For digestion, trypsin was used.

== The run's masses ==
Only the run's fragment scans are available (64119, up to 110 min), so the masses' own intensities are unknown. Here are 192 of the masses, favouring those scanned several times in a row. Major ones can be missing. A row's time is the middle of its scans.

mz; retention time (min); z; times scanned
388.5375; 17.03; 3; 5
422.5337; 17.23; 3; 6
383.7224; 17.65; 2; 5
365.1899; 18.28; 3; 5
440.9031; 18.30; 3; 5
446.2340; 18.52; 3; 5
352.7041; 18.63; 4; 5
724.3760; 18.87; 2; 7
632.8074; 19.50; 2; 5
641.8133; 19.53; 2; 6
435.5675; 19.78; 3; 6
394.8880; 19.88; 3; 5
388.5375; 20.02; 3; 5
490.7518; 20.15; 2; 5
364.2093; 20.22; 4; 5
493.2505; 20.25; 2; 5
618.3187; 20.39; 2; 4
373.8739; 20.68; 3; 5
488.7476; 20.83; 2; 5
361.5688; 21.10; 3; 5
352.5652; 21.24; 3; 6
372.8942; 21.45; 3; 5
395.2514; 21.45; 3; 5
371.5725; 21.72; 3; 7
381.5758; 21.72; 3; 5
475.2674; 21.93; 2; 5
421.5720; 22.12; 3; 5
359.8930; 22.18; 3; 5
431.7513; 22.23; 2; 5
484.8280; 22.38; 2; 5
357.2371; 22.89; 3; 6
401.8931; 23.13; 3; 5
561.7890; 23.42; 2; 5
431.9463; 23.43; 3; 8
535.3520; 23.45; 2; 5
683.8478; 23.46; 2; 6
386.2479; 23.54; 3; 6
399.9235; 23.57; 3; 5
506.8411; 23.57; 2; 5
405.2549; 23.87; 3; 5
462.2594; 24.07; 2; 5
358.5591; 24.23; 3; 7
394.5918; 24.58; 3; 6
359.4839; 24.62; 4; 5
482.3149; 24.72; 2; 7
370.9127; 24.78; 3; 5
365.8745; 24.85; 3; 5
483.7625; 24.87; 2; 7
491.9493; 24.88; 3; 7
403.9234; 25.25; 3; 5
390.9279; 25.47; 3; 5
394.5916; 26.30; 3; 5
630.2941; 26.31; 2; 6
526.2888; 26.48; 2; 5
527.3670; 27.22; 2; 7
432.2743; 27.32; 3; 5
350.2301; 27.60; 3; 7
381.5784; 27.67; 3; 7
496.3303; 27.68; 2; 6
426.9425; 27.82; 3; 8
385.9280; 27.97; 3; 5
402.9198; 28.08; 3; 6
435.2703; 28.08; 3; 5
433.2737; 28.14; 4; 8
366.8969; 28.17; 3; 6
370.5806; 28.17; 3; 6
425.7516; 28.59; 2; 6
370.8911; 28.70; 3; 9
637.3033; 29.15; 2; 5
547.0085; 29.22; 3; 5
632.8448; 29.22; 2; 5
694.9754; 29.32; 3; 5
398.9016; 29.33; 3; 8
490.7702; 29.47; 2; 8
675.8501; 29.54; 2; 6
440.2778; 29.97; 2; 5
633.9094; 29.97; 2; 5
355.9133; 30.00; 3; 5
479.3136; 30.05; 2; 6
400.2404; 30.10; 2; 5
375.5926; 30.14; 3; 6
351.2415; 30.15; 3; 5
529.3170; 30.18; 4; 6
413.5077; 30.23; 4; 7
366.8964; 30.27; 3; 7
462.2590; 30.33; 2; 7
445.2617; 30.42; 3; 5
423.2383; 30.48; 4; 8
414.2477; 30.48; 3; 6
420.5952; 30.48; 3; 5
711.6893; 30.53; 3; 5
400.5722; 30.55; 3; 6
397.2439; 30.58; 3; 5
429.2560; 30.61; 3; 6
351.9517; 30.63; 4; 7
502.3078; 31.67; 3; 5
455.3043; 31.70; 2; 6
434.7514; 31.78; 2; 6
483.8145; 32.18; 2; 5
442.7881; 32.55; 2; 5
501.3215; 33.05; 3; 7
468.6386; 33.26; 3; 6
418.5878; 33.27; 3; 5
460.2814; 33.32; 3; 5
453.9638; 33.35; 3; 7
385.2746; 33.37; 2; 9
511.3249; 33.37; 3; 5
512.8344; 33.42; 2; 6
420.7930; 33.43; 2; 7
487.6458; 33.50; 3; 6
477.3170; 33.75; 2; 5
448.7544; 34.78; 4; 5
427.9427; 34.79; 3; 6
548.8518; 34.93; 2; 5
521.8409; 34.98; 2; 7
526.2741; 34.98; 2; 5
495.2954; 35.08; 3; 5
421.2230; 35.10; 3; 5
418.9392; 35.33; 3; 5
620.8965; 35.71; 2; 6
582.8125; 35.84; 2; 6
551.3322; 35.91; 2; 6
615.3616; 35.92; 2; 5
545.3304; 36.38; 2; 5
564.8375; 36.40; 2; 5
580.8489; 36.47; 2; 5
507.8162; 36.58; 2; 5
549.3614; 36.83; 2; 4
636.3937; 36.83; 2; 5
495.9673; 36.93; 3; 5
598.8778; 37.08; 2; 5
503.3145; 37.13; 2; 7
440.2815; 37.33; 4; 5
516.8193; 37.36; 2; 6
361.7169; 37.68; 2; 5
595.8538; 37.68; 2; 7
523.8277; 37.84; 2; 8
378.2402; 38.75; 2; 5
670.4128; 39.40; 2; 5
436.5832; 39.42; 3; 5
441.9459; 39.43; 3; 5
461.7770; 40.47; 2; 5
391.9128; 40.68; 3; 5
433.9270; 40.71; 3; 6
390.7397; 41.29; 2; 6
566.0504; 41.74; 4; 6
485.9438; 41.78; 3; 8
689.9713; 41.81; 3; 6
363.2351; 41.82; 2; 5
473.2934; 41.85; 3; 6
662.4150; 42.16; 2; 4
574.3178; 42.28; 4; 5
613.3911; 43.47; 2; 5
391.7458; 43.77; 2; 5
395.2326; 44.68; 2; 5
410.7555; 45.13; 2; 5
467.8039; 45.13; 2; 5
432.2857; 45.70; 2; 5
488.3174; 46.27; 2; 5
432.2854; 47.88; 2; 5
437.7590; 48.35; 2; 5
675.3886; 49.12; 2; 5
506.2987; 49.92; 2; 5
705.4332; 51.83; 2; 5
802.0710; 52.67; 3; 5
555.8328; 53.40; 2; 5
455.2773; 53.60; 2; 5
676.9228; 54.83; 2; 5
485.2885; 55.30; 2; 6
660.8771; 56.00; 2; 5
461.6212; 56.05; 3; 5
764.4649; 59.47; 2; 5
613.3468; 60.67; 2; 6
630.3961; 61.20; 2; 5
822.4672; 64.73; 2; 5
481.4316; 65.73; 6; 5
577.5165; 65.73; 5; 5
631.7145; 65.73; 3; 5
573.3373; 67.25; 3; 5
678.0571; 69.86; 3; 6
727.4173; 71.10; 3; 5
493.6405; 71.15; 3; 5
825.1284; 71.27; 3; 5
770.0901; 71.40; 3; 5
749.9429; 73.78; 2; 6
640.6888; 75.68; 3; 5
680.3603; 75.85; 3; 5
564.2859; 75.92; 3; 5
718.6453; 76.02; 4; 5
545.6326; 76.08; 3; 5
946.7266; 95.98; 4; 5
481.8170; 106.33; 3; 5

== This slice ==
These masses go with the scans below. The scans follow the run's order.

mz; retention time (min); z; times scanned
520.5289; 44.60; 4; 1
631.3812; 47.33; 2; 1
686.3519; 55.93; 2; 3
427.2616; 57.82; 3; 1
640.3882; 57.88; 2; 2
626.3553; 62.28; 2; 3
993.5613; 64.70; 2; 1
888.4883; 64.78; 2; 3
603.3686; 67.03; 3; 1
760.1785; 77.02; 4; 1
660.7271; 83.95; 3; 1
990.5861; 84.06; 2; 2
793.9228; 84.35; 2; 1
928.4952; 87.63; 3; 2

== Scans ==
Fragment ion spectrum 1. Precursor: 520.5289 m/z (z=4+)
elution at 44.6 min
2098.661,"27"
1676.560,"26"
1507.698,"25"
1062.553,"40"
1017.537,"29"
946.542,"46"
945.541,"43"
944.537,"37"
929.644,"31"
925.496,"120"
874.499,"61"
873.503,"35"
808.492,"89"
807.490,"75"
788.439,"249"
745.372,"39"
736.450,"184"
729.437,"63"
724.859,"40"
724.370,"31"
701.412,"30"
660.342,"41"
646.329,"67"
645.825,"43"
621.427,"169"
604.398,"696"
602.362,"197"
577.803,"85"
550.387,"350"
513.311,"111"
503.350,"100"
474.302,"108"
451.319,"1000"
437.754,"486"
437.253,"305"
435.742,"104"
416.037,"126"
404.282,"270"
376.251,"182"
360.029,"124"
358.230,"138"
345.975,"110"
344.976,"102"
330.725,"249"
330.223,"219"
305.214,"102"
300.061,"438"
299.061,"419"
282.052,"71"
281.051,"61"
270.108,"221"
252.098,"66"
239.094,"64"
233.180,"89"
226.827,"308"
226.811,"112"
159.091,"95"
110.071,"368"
Putative IDs:
  [+304.2071]-AHTQQFHHWQVLSR | 99%
Assigned peaks:
m/z 110.071: imm H
m/z 788.439: y6
m/z 602.362: y5
m/z 376.251: b1
m/z 925.496: y7
m/z 513.311: b2
m/z 474.302: y4
m/z 435.742: b5++
m/z 305.214: tag ion
m/z 159.091: imm W
m/z 577.803: b7++
m/z 646.329: b8++
m/z 660.342: y10-H2O++
m/z 1062.553: y8
m/z 724.859: y11-NH3++
m/z 724.370: y11-H2O++
m/z 1017.537: b6

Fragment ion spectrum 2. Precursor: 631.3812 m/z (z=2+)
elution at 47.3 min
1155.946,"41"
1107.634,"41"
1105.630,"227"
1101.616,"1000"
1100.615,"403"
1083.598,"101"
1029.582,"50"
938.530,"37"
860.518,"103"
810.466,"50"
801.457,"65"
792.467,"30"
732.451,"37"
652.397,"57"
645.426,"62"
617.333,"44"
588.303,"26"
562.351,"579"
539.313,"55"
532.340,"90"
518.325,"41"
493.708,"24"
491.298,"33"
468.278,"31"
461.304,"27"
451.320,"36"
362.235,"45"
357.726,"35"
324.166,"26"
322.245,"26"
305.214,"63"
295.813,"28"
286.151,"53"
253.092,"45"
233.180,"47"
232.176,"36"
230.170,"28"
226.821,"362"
Putative IDs:
  [+304.2071]-GVALSAGVQR | 90%
Assigned peaks:
m/z 860.518: b7
m/z 532.340: b3
m/z 801.457: y8
m/z 305.214: tag ion
m/z 645.426: b4
m/z 286.151: y2-NH3
m/z 362.235: b1
m/z 617.333: y6
m/z 732.451: b5
m/z 461.304: b2

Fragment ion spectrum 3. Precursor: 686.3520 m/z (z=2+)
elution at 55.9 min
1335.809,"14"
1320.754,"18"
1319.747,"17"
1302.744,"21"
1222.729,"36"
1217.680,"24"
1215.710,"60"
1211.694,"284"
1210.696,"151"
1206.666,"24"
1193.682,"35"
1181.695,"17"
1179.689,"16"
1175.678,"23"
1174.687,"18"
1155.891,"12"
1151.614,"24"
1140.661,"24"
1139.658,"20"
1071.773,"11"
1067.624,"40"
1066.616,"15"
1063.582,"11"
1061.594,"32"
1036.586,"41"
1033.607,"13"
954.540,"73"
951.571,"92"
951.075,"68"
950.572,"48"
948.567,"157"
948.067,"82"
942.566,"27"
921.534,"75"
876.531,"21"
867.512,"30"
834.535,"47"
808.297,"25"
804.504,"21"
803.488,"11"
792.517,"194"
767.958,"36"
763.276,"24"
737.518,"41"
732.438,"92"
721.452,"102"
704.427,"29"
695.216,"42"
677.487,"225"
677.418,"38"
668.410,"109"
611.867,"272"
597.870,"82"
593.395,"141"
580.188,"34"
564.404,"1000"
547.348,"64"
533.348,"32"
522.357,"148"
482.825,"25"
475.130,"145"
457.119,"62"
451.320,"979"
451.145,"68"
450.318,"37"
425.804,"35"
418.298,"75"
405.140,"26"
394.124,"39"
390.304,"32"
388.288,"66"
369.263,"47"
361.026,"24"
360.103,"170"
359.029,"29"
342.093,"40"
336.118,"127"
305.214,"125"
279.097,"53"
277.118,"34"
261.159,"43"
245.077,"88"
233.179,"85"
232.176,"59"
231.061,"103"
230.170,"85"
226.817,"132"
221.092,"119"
Putative IDs:
  GYDDEDILK[+304.2071] | 99%
Assigned peaks:
m/z 564.404: y2
m/z 451.320: y1
m/z 677.487: y3
m/z 792.517: y4
m/z 360.103: int. DDE
m/z 475.130: int. DDED
m/z 336.118: b3
m/z 305.214: tag ion
m/z 221.092: b2
m/z 451.145: b4
m/z 695.216: b6
m/z 1036.586: y6
m/z 342.093: int. DDE-H2O
m/z 394.124: int. YDD
m/z 580.188: b5
m/z 808.297: b7
m/z 1151.614: y7

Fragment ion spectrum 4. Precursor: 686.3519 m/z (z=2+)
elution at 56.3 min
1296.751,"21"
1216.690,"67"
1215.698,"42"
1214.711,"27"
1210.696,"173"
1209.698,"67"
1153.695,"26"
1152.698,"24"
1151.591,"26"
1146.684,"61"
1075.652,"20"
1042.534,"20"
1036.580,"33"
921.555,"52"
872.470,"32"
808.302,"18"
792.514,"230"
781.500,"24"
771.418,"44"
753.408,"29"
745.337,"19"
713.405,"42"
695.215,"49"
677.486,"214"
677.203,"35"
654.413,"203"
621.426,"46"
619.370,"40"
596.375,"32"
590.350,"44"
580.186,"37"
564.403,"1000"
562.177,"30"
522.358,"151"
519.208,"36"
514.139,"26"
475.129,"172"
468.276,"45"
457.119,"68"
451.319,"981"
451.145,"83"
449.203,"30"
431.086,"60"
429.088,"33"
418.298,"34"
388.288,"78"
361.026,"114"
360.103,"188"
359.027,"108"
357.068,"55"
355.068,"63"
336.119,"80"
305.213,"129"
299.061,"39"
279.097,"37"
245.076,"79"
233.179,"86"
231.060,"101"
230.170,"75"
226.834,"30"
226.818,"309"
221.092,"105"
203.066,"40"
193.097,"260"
Same precursor as scan 3 and at about the same time. The peaks in common include scan 3's b5, b6, b7, y1, y2, y3, y4 and y6.
Putative IDs:
  GYDDEDILK[+304.2071] | 99%
Assigned peaks:
m/z 564.403: y2
m/z 451.319: y1
m/z 193.097: a2
m/z 792.514: y4
m/z 677.486: y3
m/z 360.103: int. DDE
m/z 475.129: int. DDED
m/z 305.213: tag ion
m/z 221.092: b2
m/z 231.060: int. DD
m/z 451.145: b4
m/z 336.119: b3
m/z 245.076: int. DE
m/z 921.555: y5
m/z 695.215: b6
m/z 203.066: int. DD-CO
m/z 580.186: b5
m/z 279.097: int. YD
m/z 677.203: b6-H2O
m/z 1036.580: y6
m/z 562.177: b5-H2O
m/z 808.302: b7

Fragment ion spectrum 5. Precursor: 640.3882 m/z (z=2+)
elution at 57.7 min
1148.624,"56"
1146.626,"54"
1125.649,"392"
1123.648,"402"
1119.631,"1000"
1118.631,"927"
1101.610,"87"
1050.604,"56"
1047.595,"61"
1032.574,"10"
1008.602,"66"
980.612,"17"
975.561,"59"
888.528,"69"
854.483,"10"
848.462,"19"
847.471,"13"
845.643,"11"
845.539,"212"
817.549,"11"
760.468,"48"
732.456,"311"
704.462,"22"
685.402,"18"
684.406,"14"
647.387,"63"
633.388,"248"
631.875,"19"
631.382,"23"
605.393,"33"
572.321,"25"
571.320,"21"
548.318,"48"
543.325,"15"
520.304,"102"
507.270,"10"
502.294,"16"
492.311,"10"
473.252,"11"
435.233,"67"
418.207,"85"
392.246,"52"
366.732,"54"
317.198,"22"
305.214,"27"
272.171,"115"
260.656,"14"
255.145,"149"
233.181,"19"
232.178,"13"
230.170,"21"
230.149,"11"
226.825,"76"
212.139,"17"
Putative IDs:
  [+304.2071]-SQIVIYPR | 99%
Assigned peaks:
m/z 732.456: b4
m/z 633.388: b3
m/z 845.539: b5
m/z 255.145: y2-NH3
m/z 272.171: y2
m/z 520.304: b2
m/z 418.207: y3-NH3
m/z 888.528: y7
m/z 435.233: y3
m/z 1008.602: b6
m/z 647.387: y5
m/z 392.246: b1
m/z 760.468: y6
m/z 548.318: y4
m/z 605.393: a3
m/z 305.214: tag ion
m/z 631.382: precursor-H2O++
m/z 704.462: a4
m/z 631.875: precursor-NH3++
m/z 980.612: a6
m/z 502.294: b2-H2O
m/z 817.549: a5
m/z 492.311: a2

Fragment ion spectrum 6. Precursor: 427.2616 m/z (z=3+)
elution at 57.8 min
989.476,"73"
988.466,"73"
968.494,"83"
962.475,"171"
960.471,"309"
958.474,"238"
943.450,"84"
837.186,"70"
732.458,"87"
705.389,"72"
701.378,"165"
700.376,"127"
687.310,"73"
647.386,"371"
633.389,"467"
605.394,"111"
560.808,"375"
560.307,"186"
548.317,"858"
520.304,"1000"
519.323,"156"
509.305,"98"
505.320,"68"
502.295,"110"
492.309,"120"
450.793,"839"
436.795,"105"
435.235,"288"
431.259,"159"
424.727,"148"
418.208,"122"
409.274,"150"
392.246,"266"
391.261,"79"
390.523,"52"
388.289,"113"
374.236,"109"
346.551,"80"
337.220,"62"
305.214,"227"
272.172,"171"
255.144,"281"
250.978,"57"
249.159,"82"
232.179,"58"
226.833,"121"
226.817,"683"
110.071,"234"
Same neutral mass as scan 5, at another charge and at about the same time. Shared peaks include that scan's b1, b2, b3, b4, y2, y3, y4 and y5.
Putative IDs:
  [+304.2071]-SQIVIYPR | 99%
Assigned peaks:
m/z 520.304: b2
m/z 548.317: y4
m/z 633.389: b3
m/z 647.386: y5
m/z 435.235: y3
m/z 255.144: y2-NH3
m/z 392.246: b1
m/z 305.214: tag ion
m/z 272.172: y2
m/z 418.208: y3-NH3
m/z 492.309: a2
m/z 605.394: a3
m/z 502.295: b2-H2O
m/z 732.458: b4

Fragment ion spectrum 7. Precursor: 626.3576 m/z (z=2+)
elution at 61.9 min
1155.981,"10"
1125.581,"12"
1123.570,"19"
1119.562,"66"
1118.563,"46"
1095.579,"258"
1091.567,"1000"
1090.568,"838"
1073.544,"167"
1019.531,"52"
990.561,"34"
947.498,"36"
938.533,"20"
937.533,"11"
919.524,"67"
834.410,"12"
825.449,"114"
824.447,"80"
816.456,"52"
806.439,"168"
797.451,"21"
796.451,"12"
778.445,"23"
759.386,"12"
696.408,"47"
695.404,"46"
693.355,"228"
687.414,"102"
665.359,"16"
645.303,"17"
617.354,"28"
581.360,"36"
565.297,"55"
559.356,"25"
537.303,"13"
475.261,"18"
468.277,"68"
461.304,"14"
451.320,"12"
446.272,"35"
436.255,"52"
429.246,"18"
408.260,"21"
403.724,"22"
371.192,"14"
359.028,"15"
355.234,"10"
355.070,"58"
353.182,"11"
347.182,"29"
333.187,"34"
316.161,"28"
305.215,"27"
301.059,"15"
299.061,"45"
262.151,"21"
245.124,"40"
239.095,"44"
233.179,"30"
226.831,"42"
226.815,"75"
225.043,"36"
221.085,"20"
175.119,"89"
Putative IDs:
  [+304.2071]-MEQILASR | 99%
Assigned peaks:
m/z 693.355: b3
m/z 806.439: b4
m/z 687.414: y6
m/z 175.119: y1
m/z 919.524: b5
m/z 565.297: b2
m/z 816.456: y7
m/z 436.255: b1
m/z 245.124: y2-NH3
m/z 446.272: y4
m/z 333.187: y3
m/z 990.561: b6
m/z 617.354: precursor-H2O++
m/z 316.161: y3-NH3
m/z 305.215: tag ion
m/z 559.356: y5
m/z 778.445: a4
m/z 408.260: a1
m/z 262.151: y2
m/z 429.246: y4-NH3
m/z 665.359: a3
m/z 371.192: int. EQI
m/z 537.303: a2
m/z 353.182: int. EQI-H2O
m/z 355.234: int. QIL

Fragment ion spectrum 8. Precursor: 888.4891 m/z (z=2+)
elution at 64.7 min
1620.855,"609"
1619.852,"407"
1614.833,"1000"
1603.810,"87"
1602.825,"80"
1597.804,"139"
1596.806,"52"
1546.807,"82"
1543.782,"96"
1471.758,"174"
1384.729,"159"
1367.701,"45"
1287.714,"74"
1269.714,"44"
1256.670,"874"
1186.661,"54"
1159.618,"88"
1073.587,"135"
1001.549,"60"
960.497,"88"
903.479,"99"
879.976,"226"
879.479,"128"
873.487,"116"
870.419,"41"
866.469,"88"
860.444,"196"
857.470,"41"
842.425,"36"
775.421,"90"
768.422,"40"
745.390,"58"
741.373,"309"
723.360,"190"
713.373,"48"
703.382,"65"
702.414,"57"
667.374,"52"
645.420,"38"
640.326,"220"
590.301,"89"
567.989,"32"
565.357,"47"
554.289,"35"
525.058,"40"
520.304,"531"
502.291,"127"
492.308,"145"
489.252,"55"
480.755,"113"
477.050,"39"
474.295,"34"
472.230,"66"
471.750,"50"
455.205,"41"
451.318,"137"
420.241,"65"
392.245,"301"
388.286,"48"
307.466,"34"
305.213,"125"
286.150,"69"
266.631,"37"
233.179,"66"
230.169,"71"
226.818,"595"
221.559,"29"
Putative IDs:
  [+304.2071]-SQPGTQGLLTWQR | 99%
Assigned peaks:
m/z 1256.670: y11
m/z 520.304: b2
m/z 392.245: b1
m/z 879.976: precursor-NH3++
m/z 1384.729: y12
m/z 492.308: a2
m/z 1073.587: b8
m/z 879.479: precursor-H2O++
m/z 502.291: b2-H2O
m/z 305.213: tag ion
m/z 873.487: y7
m/z 903.479: b6
m/z 775.421: b5
m/z 590.301: y4
m/z 960.497: b7
m/z 1159.618: y10
m/z 1287.714: b10
m/z 286.150: y2-NH3
m/z 472.230: y3-NH3
m/z 703.382: y5
m/z 1001.549: y8
m/z 489.252: y3
m/z 1186.661: b9
m/z 1367.701: y12-NH3
m/z 1269.714: b10-H2O
m/z 554.289: int. PGTQGL

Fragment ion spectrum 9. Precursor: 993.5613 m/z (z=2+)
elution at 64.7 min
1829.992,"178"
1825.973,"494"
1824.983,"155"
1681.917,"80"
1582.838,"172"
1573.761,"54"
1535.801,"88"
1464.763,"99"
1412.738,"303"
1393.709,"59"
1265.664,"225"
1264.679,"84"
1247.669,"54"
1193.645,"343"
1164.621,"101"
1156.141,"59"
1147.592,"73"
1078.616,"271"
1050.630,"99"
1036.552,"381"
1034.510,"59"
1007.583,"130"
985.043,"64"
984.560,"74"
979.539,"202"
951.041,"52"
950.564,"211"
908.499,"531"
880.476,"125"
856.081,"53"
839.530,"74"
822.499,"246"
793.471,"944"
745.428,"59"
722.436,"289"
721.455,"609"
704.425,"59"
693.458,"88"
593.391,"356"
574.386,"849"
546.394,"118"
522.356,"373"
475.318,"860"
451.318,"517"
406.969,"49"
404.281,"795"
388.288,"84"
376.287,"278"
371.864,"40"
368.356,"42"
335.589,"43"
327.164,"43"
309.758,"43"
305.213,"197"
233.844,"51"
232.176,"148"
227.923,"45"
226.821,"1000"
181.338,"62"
Putative IDs:
  [+304.2071]-VAVFTQGAN[+0.9840]AEAAK[+304.2071] | 99%
Assigned peaks:
m/z 793.471: y5
m/z 475.318: b2
m/z 574.386: b3
m/z 404.281: b1
m/z 721.455: b4
m/z 908.499: y6
m/z 451.318: y1
m/z 1036.552: y8
m/z 522.356: y2
m/z 593.391: y3
m/z 1193.645: b9
m/z 1412.738: y11
m/z 722.436: y4
m/z 376.287: a1
m/z 1078.616: b8
m/z 822.499: b5
m/z 1265.664: y10
m/z 950.564: b6
m/z 979.539: y7
m/z 305.213: tag ion
m/z 1582.838: y13
m/z 1007.583: b7
m/z 546.394: a3
m/z 1164.621: y9
m/z 1464.763: b12
m/z 1050.630: a8
m/z 1535.801: b13
m/z 693.458: a4
m/z 1264.679: b10
m/z 984.560: precursor-H2O++
m/z 1147.592: y9-NH3
m/z 985.043: precursor-NH3++
m/z 704.425: y4-H2O

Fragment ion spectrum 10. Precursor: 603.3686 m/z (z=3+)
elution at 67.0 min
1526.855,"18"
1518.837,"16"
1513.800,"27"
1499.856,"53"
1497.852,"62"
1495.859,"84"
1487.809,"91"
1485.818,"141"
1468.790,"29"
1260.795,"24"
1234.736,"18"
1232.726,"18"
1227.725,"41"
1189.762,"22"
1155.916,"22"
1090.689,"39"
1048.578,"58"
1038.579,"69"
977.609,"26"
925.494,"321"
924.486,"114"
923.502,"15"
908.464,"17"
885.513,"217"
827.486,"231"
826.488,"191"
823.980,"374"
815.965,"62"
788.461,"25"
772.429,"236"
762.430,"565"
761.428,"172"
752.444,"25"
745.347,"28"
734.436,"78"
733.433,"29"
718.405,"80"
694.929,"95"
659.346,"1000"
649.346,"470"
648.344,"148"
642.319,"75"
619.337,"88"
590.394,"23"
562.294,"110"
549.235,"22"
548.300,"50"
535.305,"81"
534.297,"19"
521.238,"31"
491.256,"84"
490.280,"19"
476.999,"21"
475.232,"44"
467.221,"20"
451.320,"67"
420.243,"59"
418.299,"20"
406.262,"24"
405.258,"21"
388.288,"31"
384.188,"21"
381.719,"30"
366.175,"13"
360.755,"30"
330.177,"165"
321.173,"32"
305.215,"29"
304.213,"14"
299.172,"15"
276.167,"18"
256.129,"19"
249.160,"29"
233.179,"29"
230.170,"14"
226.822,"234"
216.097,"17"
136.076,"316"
Putative IDs:
  [+304.2071]-DGAAVLQELK[+304.2071]R | 90%
Assigned peaks:
m/z 694.929: y10++
m/z 619.337: b4
m/z 718.405: b5
m/z 420.243: b1
m/z 548.300: b3
m/z 1090.689: y6
m/z 360.755: y3++
m/z 305.215: tag ion
m/z 977.609: y5
m/z 1260.795: y8
m/z 590.394: y2-NH3
m/z 1189.762: y7
m/z 304.213: y2++
Likely also present: [+304.2071]-TENLYILPASQTR (3+), giving y2 276.167, y4 491.256, b2 535.305, y5 562.294, b3 649.346, y6 659.346, b4 762.430, y7 772.429, y8 885.513, b5 925.494, b6 1038.579, y9 1048.578

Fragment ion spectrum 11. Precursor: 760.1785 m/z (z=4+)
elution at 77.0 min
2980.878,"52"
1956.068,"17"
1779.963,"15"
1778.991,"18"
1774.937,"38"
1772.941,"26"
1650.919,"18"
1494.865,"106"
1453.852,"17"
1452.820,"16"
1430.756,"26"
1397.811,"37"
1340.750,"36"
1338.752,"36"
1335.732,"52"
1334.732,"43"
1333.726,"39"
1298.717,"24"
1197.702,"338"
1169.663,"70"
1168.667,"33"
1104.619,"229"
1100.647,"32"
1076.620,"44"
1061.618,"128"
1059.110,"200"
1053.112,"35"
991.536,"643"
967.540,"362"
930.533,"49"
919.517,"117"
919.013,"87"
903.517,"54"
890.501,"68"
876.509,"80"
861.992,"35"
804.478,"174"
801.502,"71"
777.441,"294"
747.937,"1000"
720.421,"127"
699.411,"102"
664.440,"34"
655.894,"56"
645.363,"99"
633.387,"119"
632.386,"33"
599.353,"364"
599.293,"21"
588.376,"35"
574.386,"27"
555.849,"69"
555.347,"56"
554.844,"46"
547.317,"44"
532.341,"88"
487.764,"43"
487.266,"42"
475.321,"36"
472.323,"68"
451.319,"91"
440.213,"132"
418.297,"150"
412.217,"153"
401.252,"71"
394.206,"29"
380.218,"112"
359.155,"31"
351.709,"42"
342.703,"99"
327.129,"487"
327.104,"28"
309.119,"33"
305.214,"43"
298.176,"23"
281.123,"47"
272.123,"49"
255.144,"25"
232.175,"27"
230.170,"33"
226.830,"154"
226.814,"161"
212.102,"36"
Putative IDs:
  [+304.2071]-LNTSGVDLPGGDLPSLPGIEHGK[+304.2071]R | 99%
Assigned peaks:
m/z 747.937: y11++
m/z 991.536: b7
m/z 327.129: int. PGGD
m/z 599.353: y8++
m/z 967.540: y16++
m/z 1197.702: y8
m/z 777.441: b5
m/z 1104.619: b8
m/z 804.478: y12++
m/z 418.297: b1
m/z 440.213: int. PGGDL
m/z 720.421: b4
m/z 633.387: b3
m/z 919.517: y15++ 13C
m/z 1494.865: y11
m/z 699.411: y10++
m/z 645.363: y16+++
m/z 532.341: b2
m/z 919.013: y15++
m/z 876.509: b6
m/z 401.252: y4++
m/z 801.502: y4
m/z 890.501: y14++
m/z 655.894: y9++
m/z 272.123: int. GVD
m/z 930.533: y5
m/z 1076.620: a8
m/z 305.214: tag ion
m/z 1397.811: y10
m/z 212.102: int. PGG
m/z 861.992: y13++
m/z 664.440: y3
m/z 1100.647: y7
m/z 359.155: int. SGVD
m/z 298.176: int. LPS

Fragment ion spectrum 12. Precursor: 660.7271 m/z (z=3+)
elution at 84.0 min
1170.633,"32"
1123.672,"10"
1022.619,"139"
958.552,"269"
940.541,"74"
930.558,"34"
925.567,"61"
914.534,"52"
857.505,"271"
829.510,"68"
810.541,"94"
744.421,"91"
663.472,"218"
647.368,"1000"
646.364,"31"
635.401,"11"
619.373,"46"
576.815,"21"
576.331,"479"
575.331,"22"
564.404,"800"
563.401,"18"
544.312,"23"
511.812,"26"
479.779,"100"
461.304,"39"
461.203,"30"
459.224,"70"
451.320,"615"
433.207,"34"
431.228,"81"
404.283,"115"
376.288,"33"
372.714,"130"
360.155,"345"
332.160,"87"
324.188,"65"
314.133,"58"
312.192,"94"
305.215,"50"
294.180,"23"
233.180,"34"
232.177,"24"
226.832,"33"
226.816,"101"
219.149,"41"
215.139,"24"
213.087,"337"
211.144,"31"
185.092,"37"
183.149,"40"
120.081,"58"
Putative IDs:
  [+304.2071]-VGDAPITPDFVLK[+304.2071] | 99%
Assigned peaks:
m/z 647.368: b4
m/z 564.404: y2
m/z 451.320: y1
m/z 576.331: b3
m/z 360.155: int. PDF
m/z 213.087: int. PD
m/z 857.505: b6
m/z 958.552: b7
m/z 663.472: y3
m/z 1022.619: y6
m/z 404.283: b1
m/z 810.541: y4
m/z 312.192: int. PIT
m/z 744.421: b5
m/z 940.541: b7-H2O
m/z 459.224: int. PDFV
m/z 829.510: a6
m/z 925.567: y5
m/z 314.133: int. TPD
m/z 120.081: imm F
m/z 305.215: tag ion
m/z 619.373: a4
m/z 183.149: int. PI-CO
m/z 461.304: b2
m/z 185.092: int. PD-CO
m/z 930.558: a7
m/z 376.288: a1
m/z 1170.633: b9
m/z 211.144: int. PI
m/z 461.203: int. TPDF
m/z 511.812: y6++
m/z 215.139: int. IT
m/z 294.180: int. PIT-H2O
m/z 1123.672: y7

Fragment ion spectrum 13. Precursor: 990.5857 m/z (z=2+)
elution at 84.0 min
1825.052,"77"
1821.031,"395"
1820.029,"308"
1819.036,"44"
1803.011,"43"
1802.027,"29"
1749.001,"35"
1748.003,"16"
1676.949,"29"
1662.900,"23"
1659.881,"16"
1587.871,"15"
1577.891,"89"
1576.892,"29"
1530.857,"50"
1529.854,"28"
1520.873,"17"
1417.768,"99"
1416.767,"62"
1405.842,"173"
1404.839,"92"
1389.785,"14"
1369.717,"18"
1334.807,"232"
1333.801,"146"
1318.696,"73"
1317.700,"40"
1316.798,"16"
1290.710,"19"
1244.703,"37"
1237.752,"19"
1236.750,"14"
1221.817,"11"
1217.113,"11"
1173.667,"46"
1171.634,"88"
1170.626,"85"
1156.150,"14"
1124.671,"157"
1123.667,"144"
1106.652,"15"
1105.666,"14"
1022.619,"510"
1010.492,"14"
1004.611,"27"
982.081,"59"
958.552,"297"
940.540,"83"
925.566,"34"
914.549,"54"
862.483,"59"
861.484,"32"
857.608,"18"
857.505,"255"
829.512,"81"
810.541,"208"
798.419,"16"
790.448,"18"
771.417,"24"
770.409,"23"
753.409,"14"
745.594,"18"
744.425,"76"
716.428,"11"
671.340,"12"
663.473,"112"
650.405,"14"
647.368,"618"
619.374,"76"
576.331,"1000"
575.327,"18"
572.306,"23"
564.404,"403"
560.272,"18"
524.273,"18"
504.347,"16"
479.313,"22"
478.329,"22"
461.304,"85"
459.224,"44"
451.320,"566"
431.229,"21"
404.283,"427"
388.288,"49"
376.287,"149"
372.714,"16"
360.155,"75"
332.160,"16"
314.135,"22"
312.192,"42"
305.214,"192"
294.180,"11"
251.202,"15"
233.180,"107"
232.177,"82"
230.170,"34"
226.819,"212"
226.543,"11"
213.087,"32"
The same neutral mass as scan 12, in a different charge state and at about the same time. Shared peaks include scan 12's b9, y1, y2, y3, y4, y5, y6 and y7.
Putative IDs:
  [+304.2071]-VGDAPITPDFVLK[+304.2071] | 99%
Assigned peaks:
m/z 576.331: b3
m/z 647.368: b4
m/z 451.320: y1
m/z 1022.619: y6
m/z 404.283: b1
m/z 564.404: y2
m/z 958.552: b7
m/z 857.505: b6
m/z 1334.807: y9 13C
m/z 810.541: y4
m/z 305.214: tag ion
m/z 1124.671: y7 13C
m/z 376.287: a1
m/z 1333.801: y9
m/z 1123.667: y7
m/z 663.473: y3
m/z 1417.768: b11 13C
m/z 1404.839: y10
m/z 1171.634: b9 13C
m/z 1170.626: b9
m/z 461.304: b2
m/z 940.540: b7-H2O
m/z 829.512: a6
m/z 619.374: a4
m/z 744.425: b5
m/z 360.155: int. PDF
m/z 1416.767: b11
m/z 982.081: precursor-NH3++
m/z 1530.857: b12 13C
m/z 459.224: int. PDFV
m/z 312.192: int. PIT
m/z 1317.700: b10
m/z 925.566: y5
m/z 213.087: int. PD
m/z 1576.892: y12
m/z 1529.854: b12
m/z 1004.611: y6-H2O
m/z 572.306: int. PDFVL
m/z 314.135: int. TPD
m/z 1237.752: y8 13C
m/z 524.273: int. PITPD
m/z 1236.750: y8
m/z 1105.666: y7-H2O
m/z 671.340: int. PITPDF
m/z 716.428: a5
m/z 294.180: int. PIT-H2O

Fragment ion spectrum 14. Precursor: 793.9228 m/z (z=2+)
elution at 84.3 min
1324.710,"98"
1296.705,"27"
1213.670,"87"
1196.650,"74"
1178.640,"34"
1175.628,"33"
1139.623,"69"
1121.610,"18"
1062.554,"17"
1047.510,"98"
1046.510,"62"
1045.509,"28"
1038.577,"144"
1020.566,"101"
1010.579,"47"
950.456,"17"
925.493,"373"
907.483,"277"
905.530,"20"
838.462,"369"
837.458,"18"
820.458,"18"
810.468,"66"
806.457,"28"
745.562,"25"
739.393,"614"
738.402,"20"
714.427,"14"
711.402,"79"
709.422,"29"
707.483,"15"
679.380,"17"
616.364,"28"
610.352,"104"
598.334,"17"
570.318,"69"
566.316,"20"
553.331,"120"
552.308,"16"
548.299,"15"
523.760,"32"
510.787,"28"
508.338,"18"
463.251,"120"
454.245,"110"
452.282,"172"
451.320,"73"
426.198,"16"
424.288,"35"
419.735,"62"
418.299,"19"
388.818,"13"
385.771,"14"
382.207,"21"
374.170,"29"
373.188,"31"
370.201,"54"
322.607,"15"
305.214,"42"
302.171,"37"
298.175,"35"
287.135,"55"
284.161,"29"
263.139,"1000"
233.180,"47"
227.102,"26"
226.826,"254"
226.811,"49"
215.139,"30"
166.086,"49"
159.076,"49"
Putative IDs:
  [+304.2071]-FTGEVSLTGQPF | 99%
Assigned peaks:
m/z 263.139: y2
m/z 739.393: b4
m/z 925.493: b6
m/z 838.462: b5
m/z 907.483: b6-H2O
m/z 452.282: b1
m/z 1038.577: b7
m/z 553.331: b2
m/z 610.352: b3
m/z 1020.566: b7-H2O
m/z 1324.710: b10
m/z 711.402: a4
m/z 1196.650: b9
m/z 1139.623: b8
m/z 810.468: a5
m/z 287.135: int. TGQ
m/z 166.086: y1
m/z 159.076: int. TG
m/z 1010.579: a7
m/z 305.214: tag ion
m/z 302.171: int. SLT
m/z 424.288: a1
m/z 1178.640: b9-H2O
m/z 373.188: y3-H2O
m/z 215.139: int. LT
m/z 284.161: int. SLT-H2O
m/z 374.170: y3-NH3
m/z 1296.705: a10
m/z 1121.610: b8-H2O
m/z 820.458: b5-H2O

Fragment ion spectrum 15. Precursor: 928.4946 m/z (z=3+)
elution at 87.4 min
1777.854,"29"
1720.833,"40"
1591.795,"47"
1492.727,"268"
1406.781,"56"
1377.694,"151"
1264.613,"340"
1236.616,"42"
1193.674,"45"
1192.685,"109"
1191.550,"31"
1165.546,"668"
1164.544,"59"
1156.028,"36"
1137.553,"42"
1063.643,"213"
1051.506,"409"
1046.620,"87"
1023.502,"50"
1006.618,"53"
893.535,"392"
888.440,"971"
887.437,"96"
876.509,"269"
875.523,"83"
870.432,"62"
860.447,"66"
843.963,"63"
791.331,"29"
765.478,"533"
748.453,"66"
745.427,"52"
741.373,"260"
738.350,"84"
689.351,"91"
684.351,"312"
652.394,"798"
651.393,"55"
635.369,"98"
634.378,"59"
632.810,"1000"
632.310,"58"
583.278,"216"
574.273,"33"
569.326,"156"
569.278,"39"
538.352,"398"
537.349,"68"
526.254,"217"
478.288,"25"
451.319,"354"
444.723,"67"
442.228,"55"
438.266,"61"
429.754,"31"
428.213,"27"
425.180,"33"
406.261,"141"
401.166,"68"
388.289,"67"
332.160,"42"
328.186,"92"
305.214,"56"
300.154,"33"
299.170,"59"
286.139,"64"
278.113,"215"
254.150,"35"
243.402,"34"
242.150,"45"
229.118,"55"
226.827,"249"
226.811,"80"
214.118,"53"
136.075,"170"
Putative IDs:
  [+304.2071]-TYN[+0.9840]GFYNVLDVEGIQLNSK[+304.2071] | 99%
Assigned peaks:
m/z 888.440: b5
m/z 652.394: y3
m/z 1165.546: b7
m/z 765.478: y4
m/z 1051.506: b6
m/z 538.352: y2
m/z 893.535: y5
m/z 451.319: y1
m/z 1264.613: b8
m/z 684.351: b3
m/z 876.509: y5-NH3
m/z 1492.727: b10
m/z 741.373: b4
m/z 278.113: int. YN
m/z 1063.643: y7
m/z 136.075: imm Y
m/z 569.326: b2
m/z 1377.694: b9
m/z 406.261: b1
m/z 1192.685: y8
m/z 635.369: y3-NH3
m/z 328.186: int. VLD
m/z 1046.620: y7-NH3
m/z 875.523: y5-H2O
m/z 401.166: int. DVEG
m/z 860.447: a5
m/z 748.453: y4-NH3
m/z 286.139: int. VEG
m/z 870.432: b5-H2O
m/z 438.266: y5-H2O++
m/z 634.378: y3-H2O
m/z 299.170: int. GIQ
m/z 305.214: tag ion
m/z 1406.781: y10
m/z 229.118: int. LD
m/z 442.228: int. NVLD
m/z 1006.618: y6
m/z 214.118: int. NV
m/z 1023.502: a6
m/z 1591.795: b11
m/z 242.150: int. IQ
m/z 1236.616: a8
m/z 1137.553: a7
m/z 1720.833: b12
m/z 425.180: int. FYN
m/z 300.154: int. EGI
m/z 1777.854: b13
m/z 428.213: int. EGIQ

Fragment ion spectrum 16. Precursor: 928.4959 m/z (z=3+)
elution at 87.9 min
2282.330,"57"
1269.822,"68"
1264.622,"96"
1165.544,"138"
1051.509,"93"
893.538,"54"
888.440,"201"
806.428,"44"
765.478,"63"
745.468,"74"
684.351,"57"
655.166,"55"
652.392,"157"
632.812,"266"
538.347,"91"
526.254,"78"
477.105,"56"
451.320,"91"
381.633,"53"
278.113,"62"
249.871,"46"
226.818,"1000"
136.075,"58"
The same precursor as scan 15. Recurring here: that scan's b6, b7, b8, y1, y2, y3, y4 and y5.
Putative IDs:
  [+304.2071]-TYN[+0.9840]GFYNVLDVEGIQLNSK[+304.2071] | 95%
Assigned peaks:
m/z 888.440: b5
m/z 652.392: y3
m/z 1165.544: b7
m/z 1264.622: b8
m/z 1051.509: b6
m/z 538.347: y2
m/z 451.320: y1
m/z 765.478: y4
m/z 136.075: imm Y
m/z 684.351: b3
m/z 893.538: y5

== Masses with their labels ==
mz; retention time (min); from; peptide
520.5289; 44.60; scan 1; [+304.2071]-AHTQQFHHWQVLSR
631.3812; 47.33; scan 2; [+304.2071]-GVALSAGVQR
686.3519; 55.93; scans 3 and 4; GYDDEDILK[+304.2071]
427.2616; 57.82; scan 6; [+304.2071]-SQIVIYPR
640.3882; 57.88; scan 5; [+304.2071]-SQIVIYPR
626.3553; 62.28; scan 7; [+304.2071]-MEQILASR
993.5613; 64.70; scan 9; [+304.2071]-VAVFTQGAN[+0.9840]AEAAK[+304.2071]
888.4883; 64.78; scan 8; [+304.2071]-SQPGTQGLLTWQR
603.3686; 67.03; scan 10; [+304.2071]-DGAAVLQELK[+304.2071]R
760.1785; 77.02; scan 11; [+304.2071]-LNTSGVDLPGGDLPSLPGIEHGK[+304.2071]R
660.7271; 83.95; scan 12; [+304.2071]-VGDAPITPDFVLK[+304.2071]
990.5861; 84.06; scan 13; [+304.2071]-VGDAPITPDFVLK[+304.2071]
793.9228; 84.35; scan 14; [+304.2071]-FTGEVSLTGQPF
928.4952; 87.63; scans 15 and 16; [+304.2071]-TYN[+0.9840]GFYNVLDVEGIQLNSK[+304.2071]